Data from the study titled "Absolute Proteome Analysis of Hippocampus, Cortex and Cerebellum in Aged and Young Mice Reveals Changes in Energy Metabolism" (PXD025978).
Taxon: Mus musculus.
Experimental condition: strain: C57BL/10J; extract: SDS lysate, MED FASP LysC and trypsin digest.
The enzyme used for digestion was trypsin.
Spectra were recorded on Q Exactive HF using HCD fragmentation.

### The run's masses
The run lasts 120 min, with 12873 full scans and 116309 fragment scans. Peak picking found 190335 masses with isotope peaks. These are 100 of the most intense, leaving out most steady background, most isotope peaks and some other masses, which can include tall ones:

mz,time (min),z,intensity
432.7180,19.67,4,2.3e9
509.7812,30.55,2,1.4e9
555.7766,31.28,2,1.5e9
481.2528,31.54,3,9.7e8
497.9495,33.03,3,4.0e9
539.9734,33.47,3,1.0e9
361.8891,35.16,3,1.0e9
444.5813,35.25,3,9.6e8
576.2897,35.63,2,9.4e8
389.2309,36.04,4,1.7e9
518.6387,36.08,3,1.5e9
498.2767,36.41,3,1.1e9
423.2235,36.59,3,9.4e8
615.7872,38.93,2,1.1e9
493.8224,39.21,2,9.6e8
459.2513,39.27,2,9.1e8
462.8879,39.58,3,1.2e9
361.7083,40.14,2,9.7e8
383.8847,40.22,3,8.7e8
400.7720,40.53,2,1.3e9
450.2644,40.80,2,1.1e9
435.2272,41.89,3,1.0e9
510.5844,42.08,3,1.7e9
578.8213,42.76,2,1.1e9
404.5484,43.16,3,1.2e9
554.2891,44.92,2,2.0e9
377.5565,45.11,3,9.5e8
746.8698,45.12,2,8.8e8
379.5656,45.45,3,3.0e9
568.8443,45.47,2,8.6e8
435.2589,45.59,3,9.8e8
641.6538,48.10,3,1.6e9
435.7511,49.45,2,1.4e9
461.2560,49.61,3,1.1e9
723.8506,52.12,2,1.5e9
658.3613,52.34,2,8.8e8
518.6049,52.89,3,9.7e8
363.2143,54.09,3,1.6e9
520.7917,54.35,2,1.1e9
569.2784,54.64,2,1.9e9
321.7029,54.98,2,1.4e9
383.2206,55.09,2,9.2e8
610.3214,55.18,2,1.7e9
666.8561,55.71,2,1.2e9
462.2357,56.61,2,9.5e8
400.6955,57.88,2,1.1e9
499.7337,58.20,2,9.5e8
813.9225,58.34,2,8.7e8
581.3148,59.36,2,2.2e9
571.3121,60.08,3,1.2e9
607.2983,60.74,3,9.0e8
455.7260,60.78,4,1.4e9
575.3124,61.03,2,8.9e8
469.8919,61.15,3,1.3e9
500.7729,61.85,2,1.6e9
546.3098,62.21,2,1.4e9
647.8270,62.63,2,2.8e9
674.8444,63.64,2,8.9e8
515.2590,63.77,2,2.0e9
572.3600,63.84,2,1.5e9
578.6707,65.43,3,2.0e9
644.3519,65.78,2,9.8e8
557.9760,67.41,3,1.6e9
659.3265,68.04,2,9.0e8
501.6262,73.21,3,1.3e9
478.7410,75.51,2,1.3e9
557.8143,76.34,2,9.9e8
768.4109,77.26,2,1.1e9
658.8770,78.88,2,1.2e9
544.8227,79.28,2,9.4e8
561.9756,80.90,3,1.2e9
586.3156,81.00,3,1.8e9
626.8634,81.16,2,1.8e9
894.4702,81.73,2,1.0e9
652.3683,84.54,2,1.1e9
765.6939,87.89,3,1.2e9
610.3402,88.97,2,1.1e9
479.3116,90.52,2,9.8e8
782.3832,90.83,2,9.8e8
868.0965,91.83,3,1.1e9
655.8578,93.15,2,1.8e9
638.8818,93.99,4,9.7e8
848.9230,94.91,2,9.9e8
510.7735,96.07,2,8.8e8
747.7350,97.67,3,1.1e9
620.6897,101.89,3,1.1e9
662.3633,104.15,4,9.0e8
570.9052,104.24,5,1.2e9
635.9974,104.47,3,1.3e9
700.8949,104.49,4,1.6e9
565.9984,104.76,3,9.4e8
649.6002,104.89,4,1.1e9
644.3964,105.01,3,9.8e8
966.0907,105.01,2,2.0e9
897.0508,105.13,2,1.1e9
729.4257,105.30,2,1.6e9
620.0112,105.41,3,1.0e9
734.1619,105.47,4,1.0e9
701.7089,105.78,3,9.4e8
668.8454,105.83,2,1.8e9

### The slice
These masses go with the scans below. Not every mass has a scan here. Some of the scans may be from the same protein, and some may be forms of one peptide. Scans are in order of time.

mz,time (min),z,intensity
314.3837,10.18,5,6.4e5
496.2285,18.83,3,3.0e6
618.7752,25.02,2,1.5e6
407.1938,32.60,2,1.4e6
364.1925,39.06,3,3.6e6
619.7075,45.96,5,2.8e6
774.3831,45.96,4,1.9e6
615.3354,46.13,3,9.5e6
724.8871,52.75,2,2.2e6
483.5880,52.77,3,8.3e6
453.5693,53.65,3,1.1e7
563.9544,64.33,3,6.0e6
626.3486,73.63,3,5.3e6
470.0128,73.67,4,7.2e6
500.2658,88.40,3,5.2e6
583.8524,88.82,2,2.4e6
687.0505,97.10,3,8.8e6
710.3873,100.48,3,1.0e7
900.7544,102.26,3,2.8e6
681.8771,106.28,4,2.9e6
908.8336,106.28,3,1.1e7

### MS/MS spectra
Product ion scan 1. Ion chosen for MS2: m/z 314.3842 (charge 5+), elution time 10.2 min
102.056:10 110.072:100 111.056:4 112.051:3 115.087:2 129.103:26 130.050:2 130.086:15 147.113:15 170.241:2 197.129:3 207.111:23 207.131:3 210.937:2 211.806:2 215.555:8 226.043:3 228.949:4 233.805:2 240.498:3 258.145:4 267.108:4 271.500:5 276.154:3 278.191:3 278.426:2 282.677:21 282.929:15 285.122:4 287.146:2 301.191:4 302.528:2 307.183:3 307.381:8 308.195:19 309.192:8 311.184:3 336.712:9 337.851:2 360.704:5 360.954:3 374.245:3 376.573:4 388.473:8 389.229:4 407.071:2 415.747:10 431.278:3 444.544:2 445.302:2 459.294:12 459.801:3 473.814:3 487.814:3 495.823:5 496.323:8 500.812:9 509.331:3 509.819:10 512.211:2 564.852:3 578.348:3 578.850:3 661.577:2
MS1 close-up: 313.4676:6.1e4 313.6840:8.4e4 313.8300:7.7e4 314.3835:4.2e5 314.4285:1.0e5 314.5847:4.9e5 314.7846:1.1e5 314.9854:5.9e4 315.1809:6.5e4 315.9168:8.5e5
Potential peptides:
* HARRIILGTHHEK [65%]
* other [35%]
Protein: Huntingtin-interacting protein 1-related protein (Hip1r, Q9JKY5), if the peptide is right
Peak identities:
102.056 10 E immonium
110.072 100 H immonium
111.056 4 none
112.051 3 none
115.087 2 none
129.103 26 y1-H2O
130.050 2 none
130.086 15 y1-NH3
147.113 15 y1
170.241 2 none
197.129 3 none
207.111 23 y3²⁺
207.131 3 none
210.937 2 none
211.806 2 none
215.555 8 none
226.043 3 none
228.949 4 none
233.805 2 none
240.498 3 none
258.145 4 y2-H2O
267.108 4 internal-HE
271.500 5 none
276.154 3 y2
278.191 3 none
278.426 2 none
282.677 21 none
282.929 15 none
285.122 4 none
287.146 2 none
301.191 4 none
302.528 2 none
307.183 3 none
307.381 8 none
308.195 19 none
309.192 8 none
311.184 3 none
336.712 9 none
337.851 2 none
360.704 5 none
360.954 3 none
374.245 3 b6²⁺
376.573 4 none
388.473 8 none
389.229 4 none
407.071 2 none
415.747 10 none
431.278 3 none
444.544 2 none
445.302 2 none
459.294 12 b8²⁺
459.801 3 none
473.814 3 none
487.814 3 none
495.823 5 none
496.323 8 none
500.812 9 b9-H2O²⁺
509.331 3 none
509.819 10 b9²⁺
512.211 2 none
564.852 3 none
578.348 3 b10²⁺
578.850 3 b10²⁺ M+1
661.577 2 none

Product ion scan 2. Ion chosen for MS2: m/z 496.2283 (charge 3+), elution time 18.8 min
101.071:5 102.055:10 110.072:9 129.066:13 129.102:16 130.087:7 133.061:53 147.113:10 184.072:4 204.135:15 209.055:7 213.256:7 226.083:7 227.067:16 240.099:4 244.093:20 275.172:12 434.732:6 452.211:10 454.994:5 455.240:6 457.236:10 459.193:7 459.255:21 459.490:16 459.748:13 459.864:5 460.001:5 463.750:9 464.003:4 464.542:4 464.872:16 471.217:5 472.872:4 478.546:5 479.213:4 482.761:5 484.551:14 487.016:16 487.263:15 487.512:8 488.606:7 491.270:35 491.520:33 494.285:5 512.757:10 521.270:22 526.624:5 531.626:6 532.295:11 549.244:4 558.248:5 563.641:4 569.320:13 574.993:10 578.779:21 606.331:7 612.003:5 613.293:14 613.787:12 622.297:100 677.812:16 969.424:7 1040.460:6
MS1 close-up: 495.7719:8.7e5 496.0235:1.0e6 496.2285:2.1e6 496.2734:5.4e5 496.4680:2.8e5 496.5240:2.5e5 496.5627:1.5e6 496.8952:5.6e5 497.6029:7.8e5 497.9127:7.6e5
Potential peptides:
* DQSDQCLREHAGK [99%]
Protein: Methylcrotonoyl-CoA carboxylase subunit alpha, mitochondrial (Mccc1, Q99MR8)
Peak identities:
101.071 5 Q immonium
102.055 10 E immonium
110.072 9 H immonium
129.066 13 none
129.102 16 y1-H2O
130.087 7 y1-NH3
133.061 53 none
147.113 10 y1
184.072 4 none
204.135 15 y2
209.055 7 none
213.256 7 none
226.083 7 b2-H2O
227.067 16 b2-NH3
240.099 4 none
244.093 20 b2
275.172 12 y3
434.732 6 none
452.211 10 none
454.994 5 none
455.240 6 none
457.236 10 y8²⁺
459.193 7 none
459.255 21 none
459.490 16 none
459.748 13 none
459.864 5 none
460.001 5 none
463.750 9 none
464.003 4 none
464.542 4 none
464.872 16 none
471.217 5 none
472.872 4 none
478.546 5 none
479.213 4 none
482.761 5 none
484.551 14 none
487.016 16 none
487.263 15 none
487.512 8 none
488.606 7 none
491.270 35 none
491.520 33 none
494.285 5 none
512.757 10 y9-NH3²⁺
521.270 22 y9²⁺
526.624 5 none
531.626 6 none
532.295 11 none
549.244 4 none
558.248 5 none
563.641 4 none
569.320 13 none
574.993 10 none
578.779 21 y10²⁺
606.331 7 none
612.003 5 none
613.293 14 y11-H2O²⁺
613.787 12 y11-NH3²⁺
622.297 100 y11²⁺
677.812 16 y12-NH3²⁺
969.424 7 none
1040.460 6 none

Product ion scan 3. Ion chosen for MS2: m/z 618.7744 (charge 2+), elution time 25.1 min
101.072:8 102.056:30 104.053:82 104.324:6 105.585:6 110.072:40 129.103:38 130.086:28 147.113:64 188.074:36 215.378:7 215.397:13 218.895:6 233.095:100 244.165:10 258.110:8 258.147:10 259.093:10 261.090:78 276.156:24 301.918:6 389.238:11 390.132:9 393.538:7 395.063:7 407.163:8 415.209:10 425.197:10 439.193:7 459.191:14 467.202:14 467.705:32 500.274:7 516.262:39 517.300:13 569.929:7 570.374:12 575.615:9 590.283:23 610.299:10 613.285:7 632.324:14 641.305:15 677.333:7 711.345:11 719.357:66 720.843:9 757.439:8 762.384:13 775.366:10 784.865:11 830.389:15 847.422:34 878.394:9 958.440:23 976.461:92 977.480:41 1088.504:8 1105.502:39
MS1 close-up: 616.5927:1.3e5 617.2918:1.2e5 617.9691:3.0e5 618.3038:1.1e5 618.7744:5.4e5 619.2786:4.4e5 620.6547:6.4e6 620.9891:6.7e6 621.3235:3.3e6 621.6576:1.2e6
Potential peptides:
* MEEQSDQLEK [99%]
Protein: Huntingtin-interacting protein 1-related protein (Hip1r, Q9JKY5)
Peak identities:
101.072 8 Q immonium
102.056 30 E immonium
104.053 82 M immonium
104.324 6 none
105.585 6 none
110.072 40 none
129.103 38 y1-H2O
130.086 28 y1-NH3
147.113 64 y1
188.074 36 none
215.378 7 none
215.397 13 none
218.895 6 none
233.095 100 a2
244.165 10 none
258.110 8 internal-EQ
258.147 10 y2-H2O
259.093 10 internal-EE
261.090 78 b2
276.156 24 y2
301.918 6 none
389.238 11 y3
390.132 9 b3
393.538 7 none
395.063 7 none
407.163 8 none
415.209 10 y7-H2O²⁺
425.197 10 none
439.193 7 none
459.191 14 none
467.202 14 none
467.705 32 none
500.274 7 y4-NH3
516.262 39 none
517.300 13 y4
569.929 7 none
570.374 12 none
575.615 9 none
590.283 23 none
610.299 10 none
613.285 7 none
632.324 14 y5
641.305 15 none
677.333 7 none
711.345 11 none
719.357 66 y6
720.843 9 none
757.439 8 none
762.384 13 none
775.366 10 none
784.865 11 none
830.389 15 y7-NH3
847.422 34 y7
878.394 9 none
958.440 23 y8-H2O
976.461 92 y8
977.480 41 none
1088.504 8 none
1105.502 39 y9

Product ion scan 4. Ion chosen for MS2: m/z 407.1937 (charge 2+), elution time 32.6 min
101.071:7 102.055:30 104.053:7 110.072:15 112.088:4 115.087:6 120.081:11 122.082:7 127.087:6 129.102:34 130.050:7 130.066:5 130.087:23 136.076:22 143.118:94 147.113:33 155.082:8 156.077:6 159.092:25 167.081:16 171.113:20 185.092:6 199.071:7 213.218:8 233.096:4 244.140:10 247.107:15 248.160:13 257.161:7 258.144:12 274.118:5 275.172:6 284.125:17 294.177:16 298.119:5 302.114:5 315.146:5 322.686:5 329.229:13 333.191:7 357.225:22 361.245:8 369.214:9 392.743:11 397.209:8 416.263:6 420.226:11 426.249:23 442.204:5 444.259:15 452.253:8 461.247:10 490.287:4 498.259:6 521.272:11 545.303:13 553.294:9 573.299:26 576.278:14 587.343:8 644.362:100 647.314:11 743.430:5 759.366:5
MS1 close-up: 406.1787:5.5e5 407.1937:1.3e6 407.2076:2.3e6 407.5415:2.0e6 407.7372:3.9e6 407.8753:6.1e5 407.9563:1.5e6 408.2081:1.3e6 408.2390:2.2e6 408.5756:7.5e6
Potential peptides:
* EMTSAFK [80%]
* other [20%]
Protein: Methylcrotonoyl-CoA carboxylase subunit alpha, mitochondrial (Mccc1, Q99MR8), if the peptide is right
Peak identities:
101.071 7 none
102.055 30 a1
104.053 7 M immonium
110.072 15 none
112.088 4 none
115.087 6 none
120.081 11 F immonium
122.082 7 none
127.087 6 none
129.102 34 y1-H2O
130.050 7 none
130.066 5 none
130.087 23 y1-NH3
136.076 22 none
143.118 94 none
147.113 33 y1
155.082 8 none
156.077 6 none
159.092 25 none
167.081 16 none
171.113 20 none
185.092 6 none
199.071 7 none
213.218 8 none
233.096 4 a2
244.140 10 none
247.107 15 none
248.160 13 none
257.161 7 none
258.144 12 none
274.118 5 none
275.172 6 none
284.125 17 none
294.177 16 y2
298.119 5 none
302.114 5 none
315.146 5 none
322.686 5 none
329.229 13 none
333.191 7 none
357.225 22 none
361.245 8 none
369.214 9 none
392.743 11 none
397.209 8 none
416.263 6 none
420.226 11 none
426.249 23 none
442.204 5 none
444.259 15 none
452.253 8 y4
461.247 10 none
490.287 4 none
498.259 6 none
521.272 11 none
545.303 13 none
553.294 9 y5
573.299 26 none
576.278 14 none
587.343 8 none
644.362 100 none
647.314 11 none
743.430 5 none
759.366 5 none
Probably co-isolated: RSLSEADWQK, charge 3, m/z 407.21; its peaks: 244.140 is b2, 275.172 is y2, 357.225 is b3, 444.259 is b4, 461.247 is y3, 573.299 is b5, 576.278 is y4, 647.314 is y5, 759.366 is b7

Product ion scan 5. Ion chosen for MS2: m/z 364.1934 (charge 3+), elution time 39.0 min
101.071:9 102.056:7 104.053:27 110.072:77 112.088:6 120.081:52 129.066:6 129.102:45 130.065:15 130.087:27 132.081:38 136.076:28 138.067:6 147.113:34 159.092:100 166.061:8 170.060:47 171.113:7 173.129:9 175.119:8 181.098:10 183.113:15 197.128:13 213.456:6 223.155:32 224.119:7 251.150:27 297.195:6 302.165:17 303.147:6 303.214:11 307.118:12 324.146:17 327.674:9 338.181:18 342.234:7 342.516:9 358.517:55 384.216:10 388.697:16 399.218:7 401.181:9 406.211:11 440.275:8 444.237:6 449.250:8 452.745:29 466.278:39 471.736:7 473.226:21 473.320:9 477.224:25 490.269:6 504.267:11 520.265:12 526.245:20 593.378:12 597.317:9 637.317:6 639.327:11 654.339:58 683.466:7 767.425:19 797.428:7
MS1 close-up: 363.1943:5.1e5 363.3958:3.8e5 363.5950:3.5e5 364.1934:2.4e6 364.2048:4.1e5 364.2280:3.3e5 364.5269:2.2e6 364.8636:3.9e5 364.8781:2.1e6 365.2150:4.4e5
Potential peptides:
* WHLGMYRK [99%]
Protein: Arylsulfatase B (Arsb, P50429)
Peak identities:
101.071 9 none
102.056 7 none
104.053 27 M immonium
110.072 77 H immonium
112.088 6 R-NH3 immonium
120.081 52 none
129.066 6 none
129.102 45 y1-H2O
130.065 15 none
130.087 27 y1-NH3
132.081 38 none
136.076 28 Y immonium
138.067 6 none
147.113 34 y1
159.092 100 W immonium
166.061 8 none
170.060 47 none
171.113 7 internal-LG
173.129 9 none
175.119 8 none
181.098 10 none
183.113 15 none
197.128 13 none
213.456 6 none
223.155 32 internal-HL-CO
224.119 7 none
251.150 27 internal-HL
297.195 6 none
302.165 17 y7³⁺
303.147 6 none
303.214 11 y2
307.118 12 none
324.146 17 b2
327.674 9 y5²⁺
338.181 18 none
342.234 7 none
342.516 9 none
358.517 55 precursor-NH3³⁺
384.216 10 y6²⁺
388.697 16 none
399.218 7 none
401.181 9 none
406.211 11 none
440.275 8 none
444.237 6 y7-NH3²⁺
449.250 8 y3-NH3
452.745 29 y7²⁺
466.278 39 y3
471.736 7 none
473.226 21 none
473.320 9 none
477.224 25 none
490.269 6 none
504.267 11 none
520.265 12 none
526.245 20 none
593.378 12 none
597.317 9 y4
637.317 6 y5-NH3
639.327 11 none
654.339 58 y5
683.466 7 none
767.425 19 y6
797.428 7 none

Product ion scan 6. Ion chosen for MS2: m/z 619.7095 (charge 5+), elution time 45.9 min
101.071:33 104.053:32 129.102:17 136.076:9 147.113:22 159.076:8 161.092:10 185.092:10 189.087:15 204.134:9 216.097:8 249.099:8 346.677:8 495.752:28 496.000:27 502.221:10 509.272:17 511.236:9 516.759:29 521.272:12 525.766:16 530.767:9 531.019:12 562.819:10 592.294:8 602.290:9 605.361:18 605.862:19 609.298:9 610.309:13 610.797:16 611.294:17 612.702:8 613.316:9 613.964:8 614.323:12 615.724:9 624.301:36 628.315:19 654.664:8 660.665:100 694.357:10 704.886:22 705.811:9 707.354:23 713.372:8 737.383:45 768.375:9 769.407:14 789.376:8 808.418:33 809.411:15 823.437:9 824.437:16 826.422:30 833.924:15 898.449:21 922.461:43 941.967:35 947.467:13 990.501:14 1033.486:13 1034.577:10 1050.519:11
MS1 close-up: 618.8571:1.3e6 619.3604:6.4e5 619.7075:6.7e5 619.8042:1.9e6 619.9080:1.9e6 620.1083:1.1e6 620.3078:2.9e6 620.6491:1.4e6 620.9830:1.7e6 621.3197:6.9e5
Potential peptides:
* QHYVLAGGMGTPSEEEPSRPSPAPRSGATK [90%]
Protein: Huntingtin-interacting protein 1-related protein (Hip1r, Q9JKY5)
Peak identities:
101.071 33 a1
104.053 32 M immonium
129.102 17 y1-H2O
136.076 9 Y immonium
147.113 22 y1
159.076 8 none
161.092 10 none
185.092 10 none
189.087 15 none
204.134 9 none
216.097 8 internal-SGA
249.099 8 b2-NH3
346.677 8 none
495.752 28 none
496.000 27 none
502.221 10 none
509.272 17 none
511.236 9 b4-NH3
516.759 29 none
521.272 12 none
525.766 16 none
530.767 9 none
531.019 12 none
562.819 10 none
592.294 8 none
602.290 9 none
605.361 18 none
605.862 19 none
609.298 9 none
610.309 13 none
610.797 16 none
611.294 17 none
612.702 8 none
613.316 9 none
613.964 8 none
614.323 12 none
615.724 9 none
624.301 36 none
628.315 19 y18³⁺
654.664 8 none
660.665 100 y19³⁺
694.357 10 y20³⁺
704.886 22 y14²⁺
705.811 9 none
707.354 23 none
713.372 8 none
737.383 45 none
768.375 9 none
769.407 14 b7
789.376 8 none
808.418 33 b8-H2O
809.411 15 none
823.437 9 none
824.437 16 none
826.422 30 b8
833.924 15 y16²⁺
898.449 21 y17²⁺
922.461 43 none
941.967 35 y18²⁺
947.467 13 none
990.501 14 y19²⁺
1033.486 13 none
1034.577 10 none
1050.519 11 none

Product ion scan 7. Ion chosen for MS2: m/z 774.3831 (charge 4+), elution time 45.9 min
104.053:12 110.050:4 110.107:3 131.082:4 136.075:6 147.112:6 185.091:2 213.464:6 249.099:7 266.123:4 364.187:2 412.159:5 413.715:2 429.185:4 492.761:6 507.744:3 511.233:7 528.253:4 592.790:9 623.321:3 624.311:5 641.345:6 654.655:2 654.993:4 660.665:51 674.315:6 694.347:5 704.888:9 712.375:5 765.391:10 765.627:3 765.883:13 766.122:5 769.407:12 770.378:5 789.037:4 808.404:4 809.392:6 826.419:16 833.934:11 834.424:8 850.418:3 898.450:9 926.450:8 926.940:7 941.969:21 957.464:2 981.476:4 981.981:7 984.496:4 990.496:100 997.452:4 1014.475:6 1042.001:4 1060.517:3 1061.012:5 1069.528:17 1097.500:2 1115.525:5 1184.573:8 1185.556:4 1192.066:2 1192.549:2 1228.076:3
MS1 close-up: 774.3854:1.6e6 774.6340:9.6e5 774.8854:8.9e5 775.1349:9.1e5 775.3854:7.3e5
The same neutral mass as scan 6, at another charge and at about the same time. Recurring here: that scan's y1, y14²⁺, y16²⁺, y17²⁺, y18²⁺, y19²⁺, y19³⁺ and y20³⁺.
Potential peptides:
* QHYVLAGGMGTPSEEEPSRPSPAPRSGATK [99%]
Protein: Huntingtin-interacting protein 1-related protein (Hip1r, Q9JKY5)
Peak identities:
104.053 12 M immonium
110.050 4 none
110.107 3 none
131.082 4 none
136.075 6 Y immonium
147.112 6 y1
185.091 2 internal-PS
213.464 6 none
249.099 7 b2-NH3
266.123 4 b2
364.187 2 none
412.159 5 b3-NH3
413.715 2 b8²⁺
429.185 4 b3
492.761 6 none
507.744 3 b10²⁺
511.233 7 b4-NH3
528.253 4 b4
592.790 9 none
623.321 3 b5-H2O
624.311 5 b5-NH3
641.345 6 b5
654.655 2 none
654.993 4 none
660.665 51 y19³⁺
674.315 6 none
694.347 5 y20³⁺
704.888 9 y14²⁺
712.375 5 b6
765.391 10 none
765.627 3 none
765.883 13 none
766.122 5 none
769.407 12 b7
770.378 5 none
789.037 4 none
808.404 4 b8-H2O
809.392 6 b8-NH3
826.419 16 b8
833.934 11 y16²⁺
834.424 8 none
850.418 3 none
898.450 9 y17²⁺
926.450 8 none
926.940 7 none
941.969 21 y18²⁺
957.464 2 b9
981.476 4 y19-H2O²⁺
981.981 7 y19-NH3²⁺
984.496 4 none
990.496 100 y19²⁺
997.452 4 b10-NH3
1014.475 6 b10
1042.001 4 none
1060.517 3 y21-H2O²⁺
1061.012 5 y21-NH3²⁺
1069.528 17 y21²⁺
1097.500 2 b11-H2O
1115.525 5 b11
1184.573 8 none
1185.556 4 none
1192.066 2 y24²⁺
1192.549 2 none
1228.076 3 none

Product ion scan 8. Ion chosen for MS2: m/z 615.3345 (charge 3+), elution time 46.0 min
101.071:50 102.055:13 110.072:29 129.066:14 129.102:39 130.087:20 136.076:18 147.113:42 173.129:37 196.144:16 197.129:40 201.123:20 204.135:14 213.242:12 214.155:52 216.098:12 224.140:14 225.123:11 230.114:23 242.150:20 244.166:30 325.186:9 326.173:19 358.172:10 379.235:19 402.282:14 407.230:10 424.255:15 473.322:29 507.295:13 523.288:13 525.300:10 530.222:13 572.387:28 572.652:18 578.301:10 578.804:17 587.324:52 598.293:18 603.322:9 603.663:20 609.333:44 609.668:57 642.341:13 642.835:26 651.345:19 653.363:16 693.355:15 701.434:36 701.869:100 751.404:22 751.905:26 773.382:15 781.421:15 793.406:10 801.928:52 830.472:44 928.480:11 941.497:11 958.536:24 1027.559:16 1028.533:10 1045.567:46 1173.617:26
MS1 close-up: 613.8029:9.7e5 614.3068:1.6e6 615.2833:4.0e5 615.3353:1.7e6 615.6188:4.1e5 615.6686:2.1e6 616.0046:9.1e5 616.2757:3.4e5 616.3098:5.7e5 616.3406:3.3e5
Potential peptides:
* QLTVTQQSQEEVARVK [99%]
Protein: Huntingtin-interacting protein 1-related protein (Hip1r, Q9JKY5)
Peak identities:
101.071 50 a1
102.055 13 E immonium
110.072 29 none
129.066 14 none
129.102 39 y1-H2O
130.087 20 y1-NH3
136.076 18 none
147.113 42 y1
173.129 37 internal-TV-CO
196.144 16 none
197.129 40 none
201.123 20 internal-TV
204.135 14 none
213.242 12 none
214.155 52 a2
216.098 12 internal-QS
224.140 14 b2-H2O
225.123 11 b2-NH3
230.114 23 internal-TQ
242.150 20 b2
244.166 30 none
325.186 9 b3-H2O
326.173 19 b3-NH3
358.172 10 internal-TQQ
379.235 19 none
402.282 14 y3
407.230 10 y7-NH3²⁺
424.255 15 b4-H2O
473.322 29 y4
507.295 13 none
523.288 13 y9²⁺
525.300 10 b5-H2O
530.222 13 none
572.387 28 y5
572.652 18 y15³⁺
578.301 10 none
578.804 17 y10-NH3²⁺
587.324 52 y10²⁺
598.293 18 none
603.322 9 none
603.663 20 none
609.333 44 precursor-H2O³⁺
609.668 57 precursor-NH3³⁺
642.341 13 y11-H2O²⁺
642.835 26 y11-NH3²⁺
651.345 19 y11²⁺
653.363 16 b6-H2O
693.355 15 y12-NH3²⁺
701.434 36 y6
701.869 100 y12²⁺
751.404 22 y13²⁺
751.905 26 y13²⁺ M+1
773.382 15 none
781.421 15 b7-H2O
793.406 10 y14-NH3²⁺
801.928 52 y14²⁺
830.472 44 y7
928.480 11 none
941.497 11 y8-NH3
958.536 24 y8
1027.559 16 y9-H2O
1028.533 10 y9-NH3
1045.567 46 y9
1173.617 26 y10

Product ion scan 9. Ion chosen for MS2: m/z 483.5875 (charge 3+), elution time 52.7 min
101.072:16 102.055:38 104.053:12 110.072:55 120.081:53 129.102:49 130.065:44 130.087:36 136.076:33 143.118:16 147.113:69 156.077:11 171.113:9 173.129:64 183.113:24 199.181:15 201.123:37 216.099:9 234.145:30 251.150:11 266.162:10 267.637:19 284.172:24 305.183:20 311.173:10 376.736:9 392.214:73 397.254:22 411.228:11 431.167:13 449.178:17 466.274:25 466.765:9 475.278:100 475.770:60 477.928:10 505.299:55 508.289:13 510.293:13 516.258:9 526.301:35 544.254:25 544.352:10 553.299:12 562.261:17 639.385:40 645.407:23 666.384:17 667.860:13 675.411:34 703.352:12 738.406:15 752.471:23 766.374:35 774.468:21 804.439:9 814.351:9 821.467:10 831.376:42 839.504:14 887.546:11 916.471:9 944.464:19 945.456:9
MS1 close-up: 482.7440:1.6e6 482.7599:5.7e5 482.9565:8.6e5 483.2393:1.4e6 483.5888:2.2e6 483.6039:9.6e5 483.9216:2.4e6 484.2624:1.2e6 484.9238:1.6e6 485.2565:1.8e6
Potential peptides:
* NSRWTEGLISASK [99%]
Protein: Huntingtin-interacting protein 1-related protein (Hip1r, Q9JKY5) (or a close relative)
Peak identities:
101.072 16 none
102.055 38 E immonium
104.053 12 none
110.072 55 none
120.081 53 none
129.102 49 y1-H2O
130.065 44 none
130.087 36 y1-NH3
136.076 33 none
143.118 16 none
147.113 69 y1
156.077 11 none
171.113 9 none
173.129 64 none
183.113 24 none
199.181 15 none
201.123 37 none
216.099 9 none
234.145 30 y2
251.150 11 none
266.162 10 none
267.637 19 none
284.172 24 none
305.183 20 y3
311.173 10 none
376.736 9 none
392.214 73 y4
397.254 22 none
411.228 11 none
431.167 13 none
449.178 17 none
466.274 25 none
466.765 9 none
475.278 100 none
475.770 60 none
477.928 10 none
505.299 55 y5
508.289 13 none
510.293 13 none
516.258 9 none
526.301 35 none
544.254 25 none
544.352 10 none
553.299 12 none
562.261 17 none
639.385 40 none
645.407 23 none
666.384 17 none
667.860 13 y12²⁺
675.411 34 y7
703.352 12 none
738.406 15 none
752.471 23 none
766.374 35 none
774.468 21 none
804.439 9 none
814.351 9 b7-NH3
821.467 10 none
831.376 42 b7
839.504 14 none
887.546 11 none
916.471 9 none
944.464 19 b8
945.456 9 none

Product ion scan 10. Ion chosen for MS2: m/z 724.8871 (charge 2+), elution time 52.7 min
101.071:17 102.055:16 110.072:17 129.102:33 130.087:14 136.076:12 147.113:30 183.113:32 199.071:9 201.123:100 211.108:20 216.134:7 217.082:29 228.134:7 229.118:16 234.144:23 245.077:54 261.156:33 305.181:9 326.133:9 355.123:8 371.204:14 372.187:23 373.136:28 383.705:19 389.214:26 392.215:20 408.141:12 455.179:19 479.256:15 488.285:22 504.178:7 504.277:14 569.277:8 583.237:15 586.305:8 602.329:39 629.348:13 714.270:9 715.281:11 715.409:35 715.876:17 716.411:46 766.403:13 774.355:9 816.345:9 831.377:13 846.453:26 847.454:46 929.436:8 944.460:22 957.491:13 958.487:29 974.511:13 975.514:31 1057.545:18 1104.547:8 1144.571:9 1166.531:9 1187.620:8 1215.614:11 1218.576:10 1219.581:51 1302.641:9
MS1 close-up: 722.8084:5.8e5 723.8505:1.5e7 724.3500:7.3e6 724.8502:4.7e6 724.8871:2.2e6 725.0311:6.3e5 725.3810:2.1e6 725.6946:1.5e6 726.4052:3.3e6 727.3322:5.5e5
The same neutral mass as scan 9, at another charge and at about the same time. The peaks in common include that scan's b7, b8, y1, y2, y3 and y4.
Potential peptides:
* NSRWTEGLISASK [90%]
Protein: Huntingtin-interacting protein 1-related protein (Hip1r, Q9JKY5) (or a close relative)
Peak identities:
101.071 17 none
102.055 16 E immonium
110.072 17 none
129.102 33 y1-H2O
130.087 14 y1-NH3
136.076 12 none
147.113 30 y1
183.113 32 none
199.071 9 none
201.123 100 none
211.108 20 none
216.134 7 y2-H2O
217.082 29 none
228.134 7 none
229.118 16 none
234.144 23 y2
245.077 54 none
261.156 33 none
305.181 9 y3
326.133 9 none
355.123 8 none
371.204 14 none
372.187 23 none
373.136 28 none
383.705 19 none
389.214 26 none
392.215 20 y4
408.141 12 none
455.179 19 none
479.256 15 none
488.285 22 none
504.178 7 none
504.277 14 none
569.277 8 none
583.237 15 none
586.305 8 none
602.329 39 none
629.348 13 none
714.270 9 none
715.281 11 none
715.409 35 none
715.876 17 precursor-H2O²⁺
716.411 46 none
766.403 13 none
774.355 9 b6
816.345 9 none
831.377 13 b7
846.453 26 none
847.454 46 none
929.436 8 none
944.460 22 b8
957.491 13 none
958.487 29 none
974.511 13 none
975.514 31 none
1057.545 18 b9
1104.547 8 none
1144.571 9 b10
1166.531 9 none
1187.620 8 a11
1215.614 11 b11
1218.576 10 none
1219.581 51 none
1302.641 9 b12
Probably co-isolated: EVDEQMLNVQNK, charge 2, m/z 723.85; its peaks: 229.118 is b2, 261.156 is y2, 389.214 is y3, 488.285 is y4, 602.329 is y5, 715.409 is y6, 846.453 is y7, 974.511 is y8, 1218.576 is y10

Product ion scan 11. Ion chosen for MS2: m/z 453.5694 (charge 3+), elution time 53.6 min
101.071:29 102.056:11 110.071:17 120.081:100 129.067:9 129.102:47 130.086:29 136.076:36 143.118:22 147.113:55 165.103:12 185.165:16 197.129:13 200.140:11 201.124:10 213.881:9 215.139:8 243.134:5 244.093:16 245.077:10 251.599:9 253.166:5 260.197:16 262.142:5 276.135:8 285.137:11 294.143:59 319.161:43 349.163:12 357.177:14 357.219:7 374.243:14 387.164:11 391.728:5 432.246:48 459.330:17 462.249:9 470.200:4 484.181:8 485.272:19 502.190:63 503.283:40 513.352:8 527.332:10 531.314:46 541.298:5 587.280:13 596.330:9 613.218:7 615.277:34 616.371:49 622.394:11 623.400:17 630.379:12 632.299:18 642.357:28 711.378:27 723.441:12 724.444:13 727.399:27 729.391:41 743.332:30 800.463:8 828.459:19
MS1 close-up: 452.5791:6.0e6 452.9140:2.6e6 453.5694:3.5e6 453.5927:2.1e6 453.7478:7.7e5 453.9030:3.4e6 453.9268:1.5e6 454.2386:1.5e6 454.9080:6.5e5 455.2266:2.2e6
Potential peptides:
* DDRDLQIENLK [99%]
Protein: Huntingtin-interacting protein 1-related protein (Hip1r, Q9JKY5)
Peak identities:
101.071 29 Q immonium
102.056 11 E immonium
110.071 17 none
120.081 100 none
129.067 9 none
129.102 47 y1-H2O
130.086 29 y1-NH3
136.076 36 none
143.118 22 none
147.113 55 y1
165.103 12 none
185.165 16 none
197.129 13 none
200.140 11 none
201.124 10 none
213.881 9 none
215.139 8 none
243.134 5 none
244.093 16 none
245.077 10 none
251.599 9 b4²⁺
253.166 5 none
260.197 16 y2
262.142 5 none
276.135 8 none
285.137 11 none
294.143 59 none
319.161 43 none
349.163 12 none
357.177 14 internal-DLQ
357.219 7 y3-NH3
374.243 14 y3
387.164 11 b3
391.728 5 none
432.246 48 none
459.330 17 none
462.249 9 none
470.200 4 none
484.181 8 b4-H2O
485.272 19 y4-H2O
502.190 63 b4
503.283 40 y4
513.352 8 none
527.332 10 none
531.314 46 none
541.298 5 none
587.280 13 a5
596.330 9 none
613.218 7 none
615.277 34 b5
616.371 49 y5
622.394 11 none
623.400 17 none
630.379 12 none
632.299 18 none
642.357 28 none
711.378 27 none
723.441 12 none
724.444 13 none
727.399 27 y6-NH3
729.391 41 none
743.332 30 b6
800.463 8 none
828.459 19 none
Probably co-isolated: LRSIGDSVVIGDK, charge 3, m/z 453.59; its peaks: 262.142 is y2, 319.161 is y3, 432.246 is y4, 527.332 is b5, 531.314 is y5, 630.379 is y6, 642.357 is b6, 729.391 is b7, 828.459 is b8

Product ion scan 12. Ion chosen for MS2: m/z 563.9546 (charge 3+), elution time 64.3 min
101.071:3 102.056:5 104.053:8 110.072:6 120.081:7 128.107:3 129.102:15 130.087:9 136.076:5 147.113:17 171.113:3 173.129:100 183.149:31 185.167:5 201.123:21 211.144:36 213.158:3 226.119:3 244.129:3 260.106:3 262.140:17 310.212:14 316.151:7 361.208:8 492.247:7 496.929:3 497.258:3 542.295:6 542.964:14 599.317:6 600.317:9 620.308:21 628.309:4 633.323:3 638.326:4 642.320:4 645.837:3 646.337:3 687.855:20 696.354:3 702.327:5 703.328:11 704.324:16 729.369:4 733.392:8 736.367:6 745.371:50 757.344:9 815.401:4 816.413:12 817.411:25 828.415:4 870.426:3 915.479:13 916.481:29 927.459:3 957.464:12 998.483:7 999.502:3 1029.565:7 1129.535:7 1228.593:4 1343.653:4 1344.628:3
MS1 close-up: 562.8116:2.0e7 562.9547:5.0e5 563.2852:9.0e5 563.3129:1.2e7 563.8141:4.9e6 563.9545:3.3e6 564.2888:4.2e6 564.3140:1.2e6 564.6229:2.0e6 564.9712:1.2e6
Potential peptides:
* SLDVRQEELGAMVDK [99%]
Protein: Huntingtin-interacting protein 1-related protein (Hip1r, Q9JKY5)
Peak identities:
101.071 3 Q immonium
102.056 5 E immonium
104.053 8 M immonium
110.072 6 none
120.081 7 none
128.107 3 none
129.102 15 y1-H2O
130.087 9 y1-NH3
136.076 5 none
147.113 17 y1
171.113 3 internal-LG
173.129 100 a2
183.149 31 none
185.167 5 none
201.123 21 b2
211.144 36 none
213.158 3 none
226.119 3 none
244.129 3 y2-H2O
260.106 3 internal-GAM
262.140 17 y2
310.212 14 none
316.151 7 b3
361.208 8 y3
492.247 7 y4
496.929 3 none
497.258 3 none
542.295 6 none
542.964 14 none
599.317 6 none
600.317 9 none
620.308 21 y6
628.309 4 none
633.323 3 none
638.326 4 y11²⁺
642.320 4 none
645.837 3 none
646.337 3 none
687.855 20 y12²⁺
696.354 3 none
702.327 5 none
703.328 11 none
704.324 16 none
729.369 4 none
733.392 8 y7
736.367 6 y13-H2O²⁺
745.371 50 y13²⁺
757.344 9 none
815.401 4 none
816.413 12 none
817.411 25 none
828.415 4 b7
870.426 3 none
915.479 13 none
916.481 29 none
927.459 3 none
957.464 12 b8
998.483 7 none
999.502 3 none
1029.565 7 none
1129.535 7 none
1228.593 4 none
1343.653 4 none
1344.628 3 none

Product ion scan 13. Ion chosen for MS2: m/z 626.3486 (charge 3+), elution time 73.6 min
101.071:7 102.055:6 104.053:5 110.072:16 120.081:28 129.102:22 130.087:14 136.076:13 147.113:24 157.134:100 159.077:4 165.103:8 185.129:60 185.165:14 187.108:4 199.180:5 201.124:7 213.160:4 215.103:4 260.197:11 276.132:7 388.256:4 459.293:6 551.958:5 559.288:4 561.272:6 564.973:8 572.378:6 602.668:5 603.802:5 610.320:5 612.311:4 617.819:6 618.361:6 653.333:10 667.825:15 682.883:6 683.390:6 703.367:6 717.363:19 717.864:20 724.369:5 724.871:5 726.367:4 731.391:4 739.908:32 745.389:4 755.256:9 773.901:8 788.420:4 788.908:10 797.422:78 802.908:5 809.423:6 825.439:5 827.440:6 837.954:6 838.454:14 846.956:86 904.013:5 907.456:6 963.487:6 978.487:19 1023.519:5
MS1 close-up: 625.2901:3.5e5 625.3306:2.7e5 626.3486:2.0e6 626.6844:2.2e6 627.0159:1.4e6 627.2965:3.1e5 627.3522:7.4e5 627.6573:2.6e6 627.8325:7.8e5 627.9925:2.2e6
Potential peptides:
* ALVDNEQLRHELAQLK [99%]
Protein: Huntingtin-interacting protein 1-related protein (Hip1r, Q9JKY5)
Peak identities:
101.071 7 Q immonium
102.055 6 E immonium
104.053 5 none
110.072 16 H immonium
120.081 28 none
129.102 22 y1-H2O
130.087 14 y1-NH3
136.076 13 none
147.113 24 y1
157.134 100 a2
159.077 4 none
165.103 8 none
185.129 60 b2
185.165 14 internal-LV-CO
187.108 4 internal-VD-CO
199.180 5 none
201.124 7 none
213.160 4 internal-LV
215.103 4 internal-VD
260.197 11 y2
276.132 7 none
388.256 4 y3
459.293 6 y4
551.958 5 none
559.288 4 none
561.272 6 none
564.973 8 y14³⁺
572.378 6 y5
602.668 5 y15³⁺
603.802 5 none
610.320 5 none
612.311 4 none
617.819 6 none
618.361 6 y10²⁺
653.333 10 b11²⁺
667.825 15 none
682.883 6 y11²⁺
683.390 6 y11²⁺ M+1
703.367 6 none
717.363 19 none
717.864 20 none
724.369 5 none
724.871 5 none
726.367 4 none
731.391 4 y12-NH3²⁺
739.908 32 y12²⁺
745.389 4 b13²⁺
755.256 9 none
773.901 8 none
788.420 4 y13-H2O²⁺
788.908 10 y13-NH3²⁺
797.422 78 y13²⁺
802.908 5 none
809.423 6 b14²⁺
825.439 5 none
827.440 6 none
837.954 6 y14-H2O²⁺
838.454 14 none
846.956 86 y14²⁺
904.013 5 none
907.456 6 none
963.487 6 none
978.487 19 none
1023.519 5 none

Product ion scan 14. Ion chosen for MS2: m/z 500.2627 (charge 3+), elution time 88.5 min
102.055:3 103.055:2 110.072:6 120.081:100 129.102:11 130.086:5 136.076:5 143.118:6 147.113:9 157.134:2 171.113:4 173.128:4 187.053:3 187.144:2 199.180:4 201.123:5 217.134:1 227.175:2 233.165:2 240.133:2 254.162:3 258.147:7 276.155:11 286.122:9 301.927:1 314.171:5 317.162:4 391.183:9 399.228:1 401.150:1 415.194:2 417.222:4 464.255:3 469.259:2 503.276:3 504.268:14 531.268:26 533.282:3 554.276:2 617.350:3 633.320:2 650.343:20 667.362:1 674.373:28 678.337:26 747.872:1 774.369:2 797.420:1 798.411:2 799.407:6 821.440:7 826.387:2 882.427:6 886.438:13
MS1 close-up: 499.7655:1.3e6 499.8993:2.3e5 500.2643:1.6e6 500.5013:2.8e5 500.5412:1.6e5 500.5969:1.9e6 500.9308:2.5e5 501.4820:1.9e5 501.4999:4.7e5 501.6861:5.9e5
Potential peptides:
* RPYNFFGILDEK [99%]
Protein: Transmembrane protein 62 (Tmem62, Q8BXJ9)
Peak identities:
102.055 3 E immonium
103.055 2 none
110.072 6 none
120.081 100 F immonium
129.102 11 y1-H2O
130.086 5 y1-NH3
136.076 5 Y immonium
143.118 6 internal-GI-CO
147.113 9 y1
157.134 2 none
171.113 4 internal-GI
173.128 4 none
187.053 3 none
187.144 2 none
199.180 4 internal-IL-CO
201.123 5 none
217.134 1 none
227.175 2 internal-IL
233.165 2 none
240.133 2 none
254.162 3 b2
258.147 7 y2-H2O
276.155 11 y2
286.122 9 none
301.927 1 none
314.171 5 none
317.162 4 none
391.183 9 y3
399.228 1 internal-GILD
401.150 1 none
415.194 2 none
417.222 4 b3
464.255 3 none
469.259 2 none
503.276 3 a4
504.268 14 y4
531.268 26 b4
533.282 3 none
554.276 2 none
617.350 3 y5
633.320 2 none
650.343 20 a5
667.362 1 none
674.373 28 y6
678.337 26 b5
747.872 1 none
774.369 2 none
797.420 1 none
798.411 2 none
799.407 6 none
821.440 7 y7
826.387 2 none
882.427 6 b7
886.438 13 none

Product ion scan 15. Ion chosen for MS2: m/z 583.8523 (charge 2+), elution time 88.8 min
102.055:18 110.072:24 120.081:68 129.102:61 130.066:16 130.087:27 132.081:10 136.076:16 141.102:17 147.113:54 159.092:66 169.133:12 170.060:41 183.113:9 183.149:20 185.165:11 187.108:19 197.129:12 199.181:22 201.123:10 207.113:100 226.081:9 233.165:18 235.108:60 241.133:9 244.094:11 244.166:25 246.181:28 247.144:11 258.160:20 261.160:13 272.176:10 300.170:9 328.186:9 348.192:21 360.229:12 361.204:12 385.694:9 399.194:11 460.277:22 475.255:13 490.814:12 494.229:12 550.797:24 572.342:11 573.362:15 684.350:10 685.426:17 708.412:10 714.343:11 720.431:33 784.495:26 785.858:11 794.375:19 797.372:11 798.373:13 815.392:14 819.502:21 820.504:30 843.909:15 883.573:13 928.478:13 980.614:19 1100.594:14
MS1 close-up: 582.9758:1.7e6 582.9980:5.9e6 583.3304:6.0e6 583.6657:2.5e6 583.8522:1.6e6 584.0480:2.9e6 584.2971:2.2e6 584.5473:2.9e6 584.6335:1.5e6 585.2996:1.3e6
Potential peptides:
* WPVVLITNPK [99%]
Protein: Transmembrane protein 62 (Tmem62, Q8BXJ9)
Peak identities:
102.055 18 none
110.072 24 none
120.081 68 none
129.102 61 y1-H2O
130.066 16 none
130.087 27 y1-NH3
132.081 10 none
136.076 16 none
141.102 17 none
147.113 54 y1
159.092 66 W immonium
169.133 12 none
170.060 41 none
183.113 9 none
183.149 20 none
185.165 11 none
187.108 19 none
197.129 12 none
199.181 22 none
201.123 10 none
207.113 100 none
226.081 9 none
233.165 18 none
235.108 60 none
241.133 9 none
244.094 11 none
244.166 25 y2
246.181 28 none
247.144 11 none
258.160 20 none
261.160 13 none
272.176 10 none
300.170 9 none
328.186 9 none
348.192 21 none
360.229 12 none
361.204 12 none
385.694 9 none
399.194 11 none
460.277 22 none
475.255 13 none
490.814 12 y9²⁺
494.229 12 none
550.797 24 none
572.342 11 y5
573.362 15 none
684.350 10 none
685.426 17 y6
708.412 10 none
714.343 11 none
720.431 33 none
784.495 26 y7
785.858 11 none
794.375 19 none
797.372 11 none
798.373 13 none
815.392 14 none
819.502 21 none
820.504 30 none
843.909 15 none
883.573 13 none
928.478 13 none
980.614 19 y9
1100.594 14 none

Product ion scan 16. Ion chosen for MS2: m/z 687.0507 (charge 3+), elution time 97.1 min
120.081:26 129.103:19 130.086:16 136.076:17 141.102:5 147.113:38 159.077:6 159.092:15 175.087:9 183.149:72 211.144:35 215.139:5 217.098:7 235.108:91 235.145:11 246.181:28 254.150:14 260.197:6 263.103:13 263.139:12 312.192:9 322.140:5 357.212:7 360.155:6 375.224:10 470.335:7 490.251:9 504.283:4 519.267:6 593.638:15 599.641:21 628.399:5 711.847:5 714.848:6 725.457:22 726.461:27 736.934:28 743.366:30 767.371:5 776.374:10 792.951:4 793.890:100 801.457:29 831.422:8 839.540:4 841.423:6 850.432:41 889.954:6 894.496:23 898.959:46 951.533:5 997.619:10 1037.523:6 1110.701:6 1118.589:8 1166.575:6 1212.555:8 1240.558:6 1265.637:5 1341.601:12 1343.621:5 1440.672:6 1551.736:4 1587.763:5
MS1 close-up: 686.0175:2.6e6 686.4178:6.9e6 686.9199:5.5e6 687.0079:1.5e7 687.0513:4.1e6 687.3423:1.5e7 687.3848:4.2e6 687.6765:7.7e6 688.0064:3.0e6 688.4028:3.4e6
Potential peptides:
* GTLWEGGIRGTGFVASPLLK [90%]
Protein: Arylsulfatase B (Arsb, P50429)
Peak identities:
120.081 26 F immonium
129.103 19 y1-H2O
130.086 16 y1-NH3
136.076 17 none
141.102 5 none
147.113 38 y1
159.077 6 b2
159.092 15 W immonium
175.087 9 none
183.149 72 none
211.144 35 none
215.139 5 none
217.098 7 none
235.108 91 none
235.145 11 none
246.181 28 none
254.150 14 b3-H2O
260.197 6 y2
263.103 13 none
263.139 12 none
312.192 9 none
322.140 5 none
357.212 7 none
360.155 6 none
375.224 10 none
470.335 7 y4
490.251 9 none
504.283 4 none
519.267 6 none
593.638 15 none
599.641 21 none
628.399 5 y6
711.847 5 none
714.848 6 none
725.457 22 none
726.461 27 none
736.934 28 y15²⁺
743.366 30 none
767.371 5 none
776.374 10 none
792.951 4 none
793.890 100 none
801.457 29 y16²⁺
831.422 8 none
839.540 4 none
841.423 6 none
850.432 41 none
889.954 6 none
894.496 23 y17²⁺
898.959 46 none
951.533 5 none
997.619 10 none
1037.523 6 none
1110.701 6 none
1118.589 8 none
1166.575 6 none
1212.555 8 none
1240.558 6 none
1265.637 5 none
1341.601 12 none
1343.621 5 none
1440.672 6 none
1551.736 4 none
1587.763 5 none
Probably co-isolated: DFPLTGYVELRYDDEVK, charge 3, m/z 687.01; its peaks: 246.181 is y2, 263.103 is b2, 360.155 is b3, 375.224 is y3, 490.251 is y4, 1037.523 is y8, 1166.575 is y9, 1265.637 is y10

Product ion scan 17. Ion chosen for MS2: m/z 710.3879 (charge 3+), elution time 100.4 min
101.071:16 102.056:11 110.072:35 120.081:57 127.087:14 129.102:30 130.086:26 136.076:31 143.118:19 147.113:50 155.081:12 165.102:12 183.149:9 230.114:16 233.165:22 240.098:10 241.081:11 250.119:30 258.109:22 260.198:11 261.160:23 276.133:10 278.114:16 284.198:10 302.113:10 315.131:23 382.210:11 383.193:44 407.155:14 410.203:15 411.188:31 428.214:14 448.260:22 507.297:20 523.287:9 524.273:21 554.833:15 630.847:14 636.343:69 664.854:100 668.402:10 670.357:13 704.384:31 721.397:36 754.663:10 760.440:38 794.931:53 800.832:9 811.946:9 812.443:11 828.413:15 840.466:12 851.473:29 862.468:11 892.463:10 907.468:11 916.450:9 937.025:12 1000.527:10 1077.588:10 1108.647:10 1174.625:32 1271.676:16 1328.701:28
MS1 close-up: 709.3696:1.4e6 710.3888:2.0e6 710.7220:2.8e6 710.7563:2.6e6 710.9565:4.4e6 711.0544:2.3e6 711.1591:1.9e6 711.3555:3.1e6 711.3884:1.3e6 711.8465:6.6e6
Potential peptides:
* QEGIIFIGPPSSAIRDMGIK [99%]
Protein: Methylcrotonoyl-CoA carboxylase subunit alpha, mitochondrial (Mccc1, Q99MR8)
Peak identities:
101.071 16 a1
102.056 11 E immonium
110.072 35 none
120.081 57 F immonium
127.087 14 internal-GP-CO
129.102 30 y1-H2O
130.086 26 y1-NH3
136.076 31 none
143.118 19 none
147.113 50 y1
155.081 12 internal-GP
165.102 12 none
183.149 9 none
230.114 16 a2
233.165 22 internal-IF-CO
240.098 10 b2-H2O
241.081 11 b2-NH3
250.119 30 none
258.109 22 b2
260.198 11 y2
261.160 23 internal-IF
276.133 10 none
278.114 16 none
284.198 10 internal-GII
302.113 10 none
315.131 23 b3
382.210 11 none
383.193 44 none
407.155 14 none
410.203 15 b4-H2O
411.188 31 b4-NH3
428.214 14 b4
448.260 22 y4
507.297 20 none
523.287 9 b5-H2O
524.273 21 b5-NH3
554.833 15 none
630.847 14 none
636.343 69 y12²⁺
664.854 100 y13²⁺
668.402 10 none
670.357 13 b6-H2O
704.384 31 precursor-H2O³⁺
721.397 36 y14²⁺
754.663 10 none
760.440 38 none
794.931 53 y15²⁺
800.832 9 none
811.946 9 none
812.443 11 none
828.413 15 none
840.466 12 b8-H2O
851.473 29 y16²⁺
862.468 11 none
892.463 10 none
907.468 11 none
916.450 9 none
937.025 12 none
1000.527 10 none
1077.588 10 none
1108.647 10 none
1174.625 32 y11
1271.676 16 y12
1328.701 28 y13

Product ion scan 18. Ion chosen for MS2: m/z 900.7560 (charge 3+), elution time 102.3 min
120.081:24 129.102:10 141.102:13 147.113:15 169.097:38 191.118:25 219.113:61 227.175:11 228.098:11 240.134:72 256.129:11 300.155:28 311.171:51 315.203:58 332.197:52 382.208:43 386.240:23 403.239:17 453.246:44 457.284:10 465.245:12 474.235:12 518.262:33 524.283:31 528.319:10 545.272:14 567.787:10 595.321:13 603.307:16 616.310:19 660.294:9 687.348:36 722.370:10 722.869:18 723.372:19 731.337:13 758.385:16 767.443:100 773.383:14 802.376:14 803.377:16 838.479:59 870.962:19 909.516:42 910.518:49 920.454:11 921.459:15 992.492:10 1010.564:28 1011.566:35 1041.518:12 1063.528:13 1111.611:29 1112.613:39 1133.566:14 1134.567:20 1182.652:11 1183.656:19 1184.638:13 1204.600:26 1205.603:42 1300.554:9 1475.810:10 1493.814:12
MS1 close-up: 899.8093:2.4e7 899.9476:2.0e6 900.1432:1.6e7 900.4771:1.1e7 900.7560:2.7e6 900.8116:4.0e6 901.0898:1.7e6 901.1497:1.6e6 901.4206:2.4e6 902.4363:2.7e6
Potential peptides:
* SSAAQAIHPGYGFLSENMEFAELCK [60%]
* other [40%]
Protein: Methylcrotonoyl-CoA carboxylase subunit alpha, mitochondrial (Mccc1, Q99MR8), if the peptide is right
Peak identities:
120.081 24 F immonium
129.102 10 y1-H2O
141.102 13 none
147.113 15 y1
169.097 38 none
191.118 25 none
219.113 61 none
227.175 11 none
228.098 11 b3-H2O
240.134 72 none
256.129 11 none
300.155 28 none
311.171 51 none
315.203 58 none
332.197 52 none
382.208 43 none
386.240 23 none
403.239 17 none
453.246 44 none
457.284 10 none
465.245 12 none
474.235 12 y4-H2O
518.262 33 none
524.283 31 none
528.319 10 none
545.272 14 y5-H2O
567.787 10 none
595.321 13 none
603.307 16 none
616.310 19 none
660.294 9 none
687.348 36 none
722.370 10 none
722.869 18 none
723.372 19 none
731.337 13 none
758.385 16 none
767.443 100 none
773.383 14 none
802.376 14 none
803.377 16 none
838.479 59 none
870.962 19 none
909.516 42 none
910.518 49 none
920.454 11 b10
921.459 15 none
992.492 10 none
1010.564 28 none
1011.566 35 none
1041.518 12 none
1063.528 13 none
1111.611 29 none
1112.613 39 none
1133.566 14 none
1134.567 20 none
1182.652 11 none
1183.656 19 none
1184.638 13 none
1204.600 26 none
1205.603 42 none
1300.554 9 y11
1475.810 10 none
1493.814 12 none

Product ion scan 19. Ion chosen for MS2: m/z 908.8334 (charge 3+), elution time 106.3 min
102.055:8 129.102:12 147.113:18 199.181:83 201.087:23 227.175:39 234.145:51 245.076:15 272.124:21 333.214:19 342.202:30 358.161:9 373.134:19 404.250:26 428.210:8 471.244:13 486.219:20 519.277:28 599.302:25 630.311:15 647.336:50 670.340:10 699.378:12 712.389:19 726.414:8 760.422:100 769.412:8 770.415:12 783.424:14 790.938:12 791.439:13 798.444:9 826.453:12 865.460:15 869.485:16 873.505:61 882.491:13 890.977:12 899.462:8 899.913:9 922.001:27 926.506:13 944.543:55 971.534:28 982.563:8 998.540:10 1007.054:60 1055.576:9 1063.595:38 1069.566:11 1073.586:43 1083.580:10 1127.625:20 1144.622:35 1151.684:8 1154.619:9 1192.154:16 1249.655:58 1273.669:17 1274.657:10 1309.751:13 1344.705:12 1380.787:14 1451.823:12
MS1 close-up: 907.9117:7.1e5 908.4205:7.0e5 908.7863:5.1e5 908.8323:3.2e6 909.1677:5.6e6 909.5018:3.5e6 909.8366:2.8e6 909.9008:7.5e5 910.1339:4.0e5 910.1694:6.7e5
Potential peptides:
* LLDEQLAVLRSAAAEAEAILQDAVSK [99%]
Protein: Huntingtin-interacting protein 1-related protein (Hip1r, Q9JKY5)
Peak identities:
102.055 8 E immonium
129.102 12 y1-H2O
147.113 18 y1
199.181 83 a2
201.087 23 internal-AE
227.175 39 b2
234.145 51 y2
245.076 15 internal-DE
272.124 21 internal-AAE
333.214 19 y3
342.202 30 b3
358.161 9 internal-LDE
373.134 19 internal-DEQ
404.250 26 y4
428.210 8 none
471.244 13 b4
486.219 20 internal-LDEQ
519.277 28 y5
599.302 25 b5
630.311 15 y6-NH3
647.336 50 y6
670.340 10 none
699.378 12 none
712.389 19 b6
726.414 8 b14²⁺
760.422 100 y7
769.412 8 none
770.415 12 none
783.424 14 b7
790.938 12 b15²⁺
791.439 13 b15²⁺ M+1
798.444 9 none
826.453 12 b16²⁺
865.460 15 y17²⁺
869.485 16 none
873.505 61 y8
882.491 13 b8
890.977 12 b17²⁺
899.462 8 none
899.913 9 none
922.001 27 y18²⁺
926.506 13 none
944.543 55 y9
971.534 28 y19²⁺
982.563 8 none
998.540 10 y20-NH3²⁺
1007.054 60 y20²⁺
1055.576 9 y10-H2O
1063.595 38 y21²⁺
1069.566 11 none
1073.586 43 y10
1083.580 10 none
1127.625 20 y22²⁺
1144.622 35 y11
1151.684 8 b10
1154.619 9 none
1192.154 16 y23²⁺
1249.655 58 y24²⁺
1273.669 17 y12
1274.657 10 none
1309.751 13 b12
1344.705 12 y13
1380.787 14 b13
1451.823 12 b14

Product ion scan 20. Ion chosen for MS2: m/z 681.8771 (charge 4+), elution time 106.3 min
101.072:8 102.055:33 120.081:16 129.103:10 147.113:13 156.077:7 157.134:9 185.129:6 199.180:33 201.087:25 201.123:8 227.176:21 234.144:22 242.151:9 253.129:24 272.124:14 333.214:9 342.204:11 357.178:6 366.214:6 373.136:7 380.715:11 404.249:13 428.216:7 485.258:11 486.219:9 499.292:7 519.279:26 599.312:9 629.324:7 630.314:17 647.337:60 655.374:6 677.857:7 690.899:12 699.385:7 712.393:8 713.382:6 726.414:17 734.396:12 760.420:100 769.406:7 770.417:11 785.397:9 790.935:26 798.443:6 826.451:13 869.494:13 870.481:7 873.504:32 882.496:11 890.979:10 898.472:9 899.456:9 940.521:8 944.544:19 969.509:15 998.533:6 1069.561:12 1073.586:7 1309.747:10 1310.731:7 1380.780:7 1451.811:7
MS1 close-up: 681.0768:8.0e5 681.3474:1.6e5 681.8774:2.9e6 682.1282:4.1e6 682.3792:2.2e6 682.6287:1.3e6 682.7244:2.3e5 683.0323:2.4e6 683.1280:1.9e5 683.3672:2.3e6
The same neutral mass as scan 19, at another charge and at about the same time. The peaks in common include scan 19's y3, y4, y5, y6, y7, y8, y9 and y10.
Potential peptides:
* LLDEQLAVLRSAAAEAEAILQDAVSK [99%]
Protein: Huntingtin-interacting protein 1-related protein (Hip1r, Q9JKY5)
Peak identities:
101.072 8 Q immonium
102.055 33 E immonium
120.081 16 none
129.103 10 y1-H2O
147.113 13 y1
156.077 7 none
157.134 9 internal-LA-CO
185.129 6 internal-LA
199.180 33 a2
201.087 25 internal-AE
201.123 8 none
227.176 21 b2
234.144 22 y2
242.151 9 internal-QL
253.129 24 none
272.124 14 internal-AAE
333.214 9 y3
342.204 11 b3
357.178 6 internal-LQD
366.214 6 none
373.136 7 internal-DEQ
380.715 11 y7²⁺
404.249 13 y4
428.216 7 internal-LQDA
485.258 11 none
486.219 9 internal-LDEQ
499.292 7 none
519.279 26 y5
599.312 9 b5
629.324 7 y6-H2O
630.314 17 y6-NH3
647.337 60 y6
655.374 6 b12²⁺
677.857 7 none
690.899 12 b13²⁺
699.385 7 none
712.393 8 b6
713.382 6 none
726.414 17 b14²⁺
734.396 12 none
760.420 100 y7
769.406 7 none
770.417 11 none
785.397 9 none
790.935 26 b15²⁺
798.443 6 none
826.451 13 b16²⁺
869.494 13 none
870.481 7 none
873.504 32 y8
882.496 11 b8
890.979 10 b17²⁺
898.472 9 none
899.456 9 none
940.521 8 none
944.544 19 y9
969.509 15 none
998.533 6 y20-NH3²⁺
1069.561 12 none
1073.586 7 y10
1309.747 10 b12
1310.731 7 none
1380.780 7 b13
1451.811 7 b14

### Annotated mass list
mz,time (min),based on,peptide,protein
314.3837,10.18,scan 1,HARRIILGTHHEK (uncertain),"Hip1r, if the peptide is right"
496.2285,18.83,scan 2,DQSDQCLREHAGK,Mccc1
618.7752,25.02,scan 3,MEEQSDQLEK,Hip1r
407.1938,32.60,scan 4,EMTSAFK (uncertain),"Mccc1, if the peptide is right"
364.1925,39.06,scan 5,WHLGMYRK,Arsb
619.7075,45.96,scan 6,QHYVLAGGMGTPSEEEPSRPSPAPRSGATK,Hip1r
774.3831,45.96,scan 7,QHYVLAGGMGTPSEEEPSRPSPAPRSGATK,Hip1r
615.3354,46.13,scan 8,QLTVTQQSQEEVARVK,Hip1r
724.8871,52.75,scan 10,NSRWTEGLISASK,Hip1r (or a close relative)
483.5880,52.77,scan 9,NSRWTEGLISASK,Hip1r (or a close relative)
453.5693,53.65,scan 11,DDRDLQIENLK,Hip1r
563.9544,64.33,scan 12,SLDVRQEELGAMVDK,Hip1r
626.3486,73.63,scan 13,ALVDNEQLRHELAQLK,Hip1r
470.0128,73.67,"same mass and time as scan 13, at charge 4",ALVDNEQLRHELAQLK,Hip1r
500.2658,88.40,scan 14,RPYNFFGILDEK,Tmem62
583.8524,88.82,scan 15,WPVVLITNPK,Tmem62
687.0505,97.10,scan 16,GTLWEGGIRGTGFVASPLLK,Arsb
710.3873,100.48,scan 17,QEGIIFIGPPSSAIRDMGIK,Mccc1
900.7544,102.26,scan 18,SSAAQAIHPGYGFLSENMEFAELCK (uncertain),"Mccc1, if the peptide is right"
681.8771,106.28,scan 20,LLDEQLAVLRSAAAEAEAILQDAVSK,Hip1r
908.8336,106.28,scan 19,LLDEQLAVLRSAAAEAEAILQDAVSK,Hip1r

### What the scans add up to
- Scans 2 and 17: 2 peptides of Methylcrotonoyl-CoA carboxylase subunit alpha, mitochondrial (Mccc1, Q99MR8). These scans cover residues 140-159 and 181-193 of its 717 residues. Scans 4 and 18 may belong here too.
- Scans 3, 6, 7, 8, 9, 10, 11, 12, 13, 19 and 20: 8 peptides of Huntingtin-interacting protein 1-related protein (Hip1r, Q9JKY5). These scans cover residues 350-360, 405-420, 474-489, 507-516, 616-641, 771-785, 865-877 and 1007-1036 of its 1068 residues. 1 of the peptides could also come from a close relative. Scan 1 may belong here too.
- Scans 5 and 16: 2 peptides of Arylsulfatase B (Arsb, P50429). These scans cover residues 147-154 and 320-339 of its 534 residues.
- Scans 14 and 15: 2 peptides of Transmembrane protein 62 (Tmem62, Q8BXJ9). These scans cover residues 196-207 and 310-319 of its 643 residues.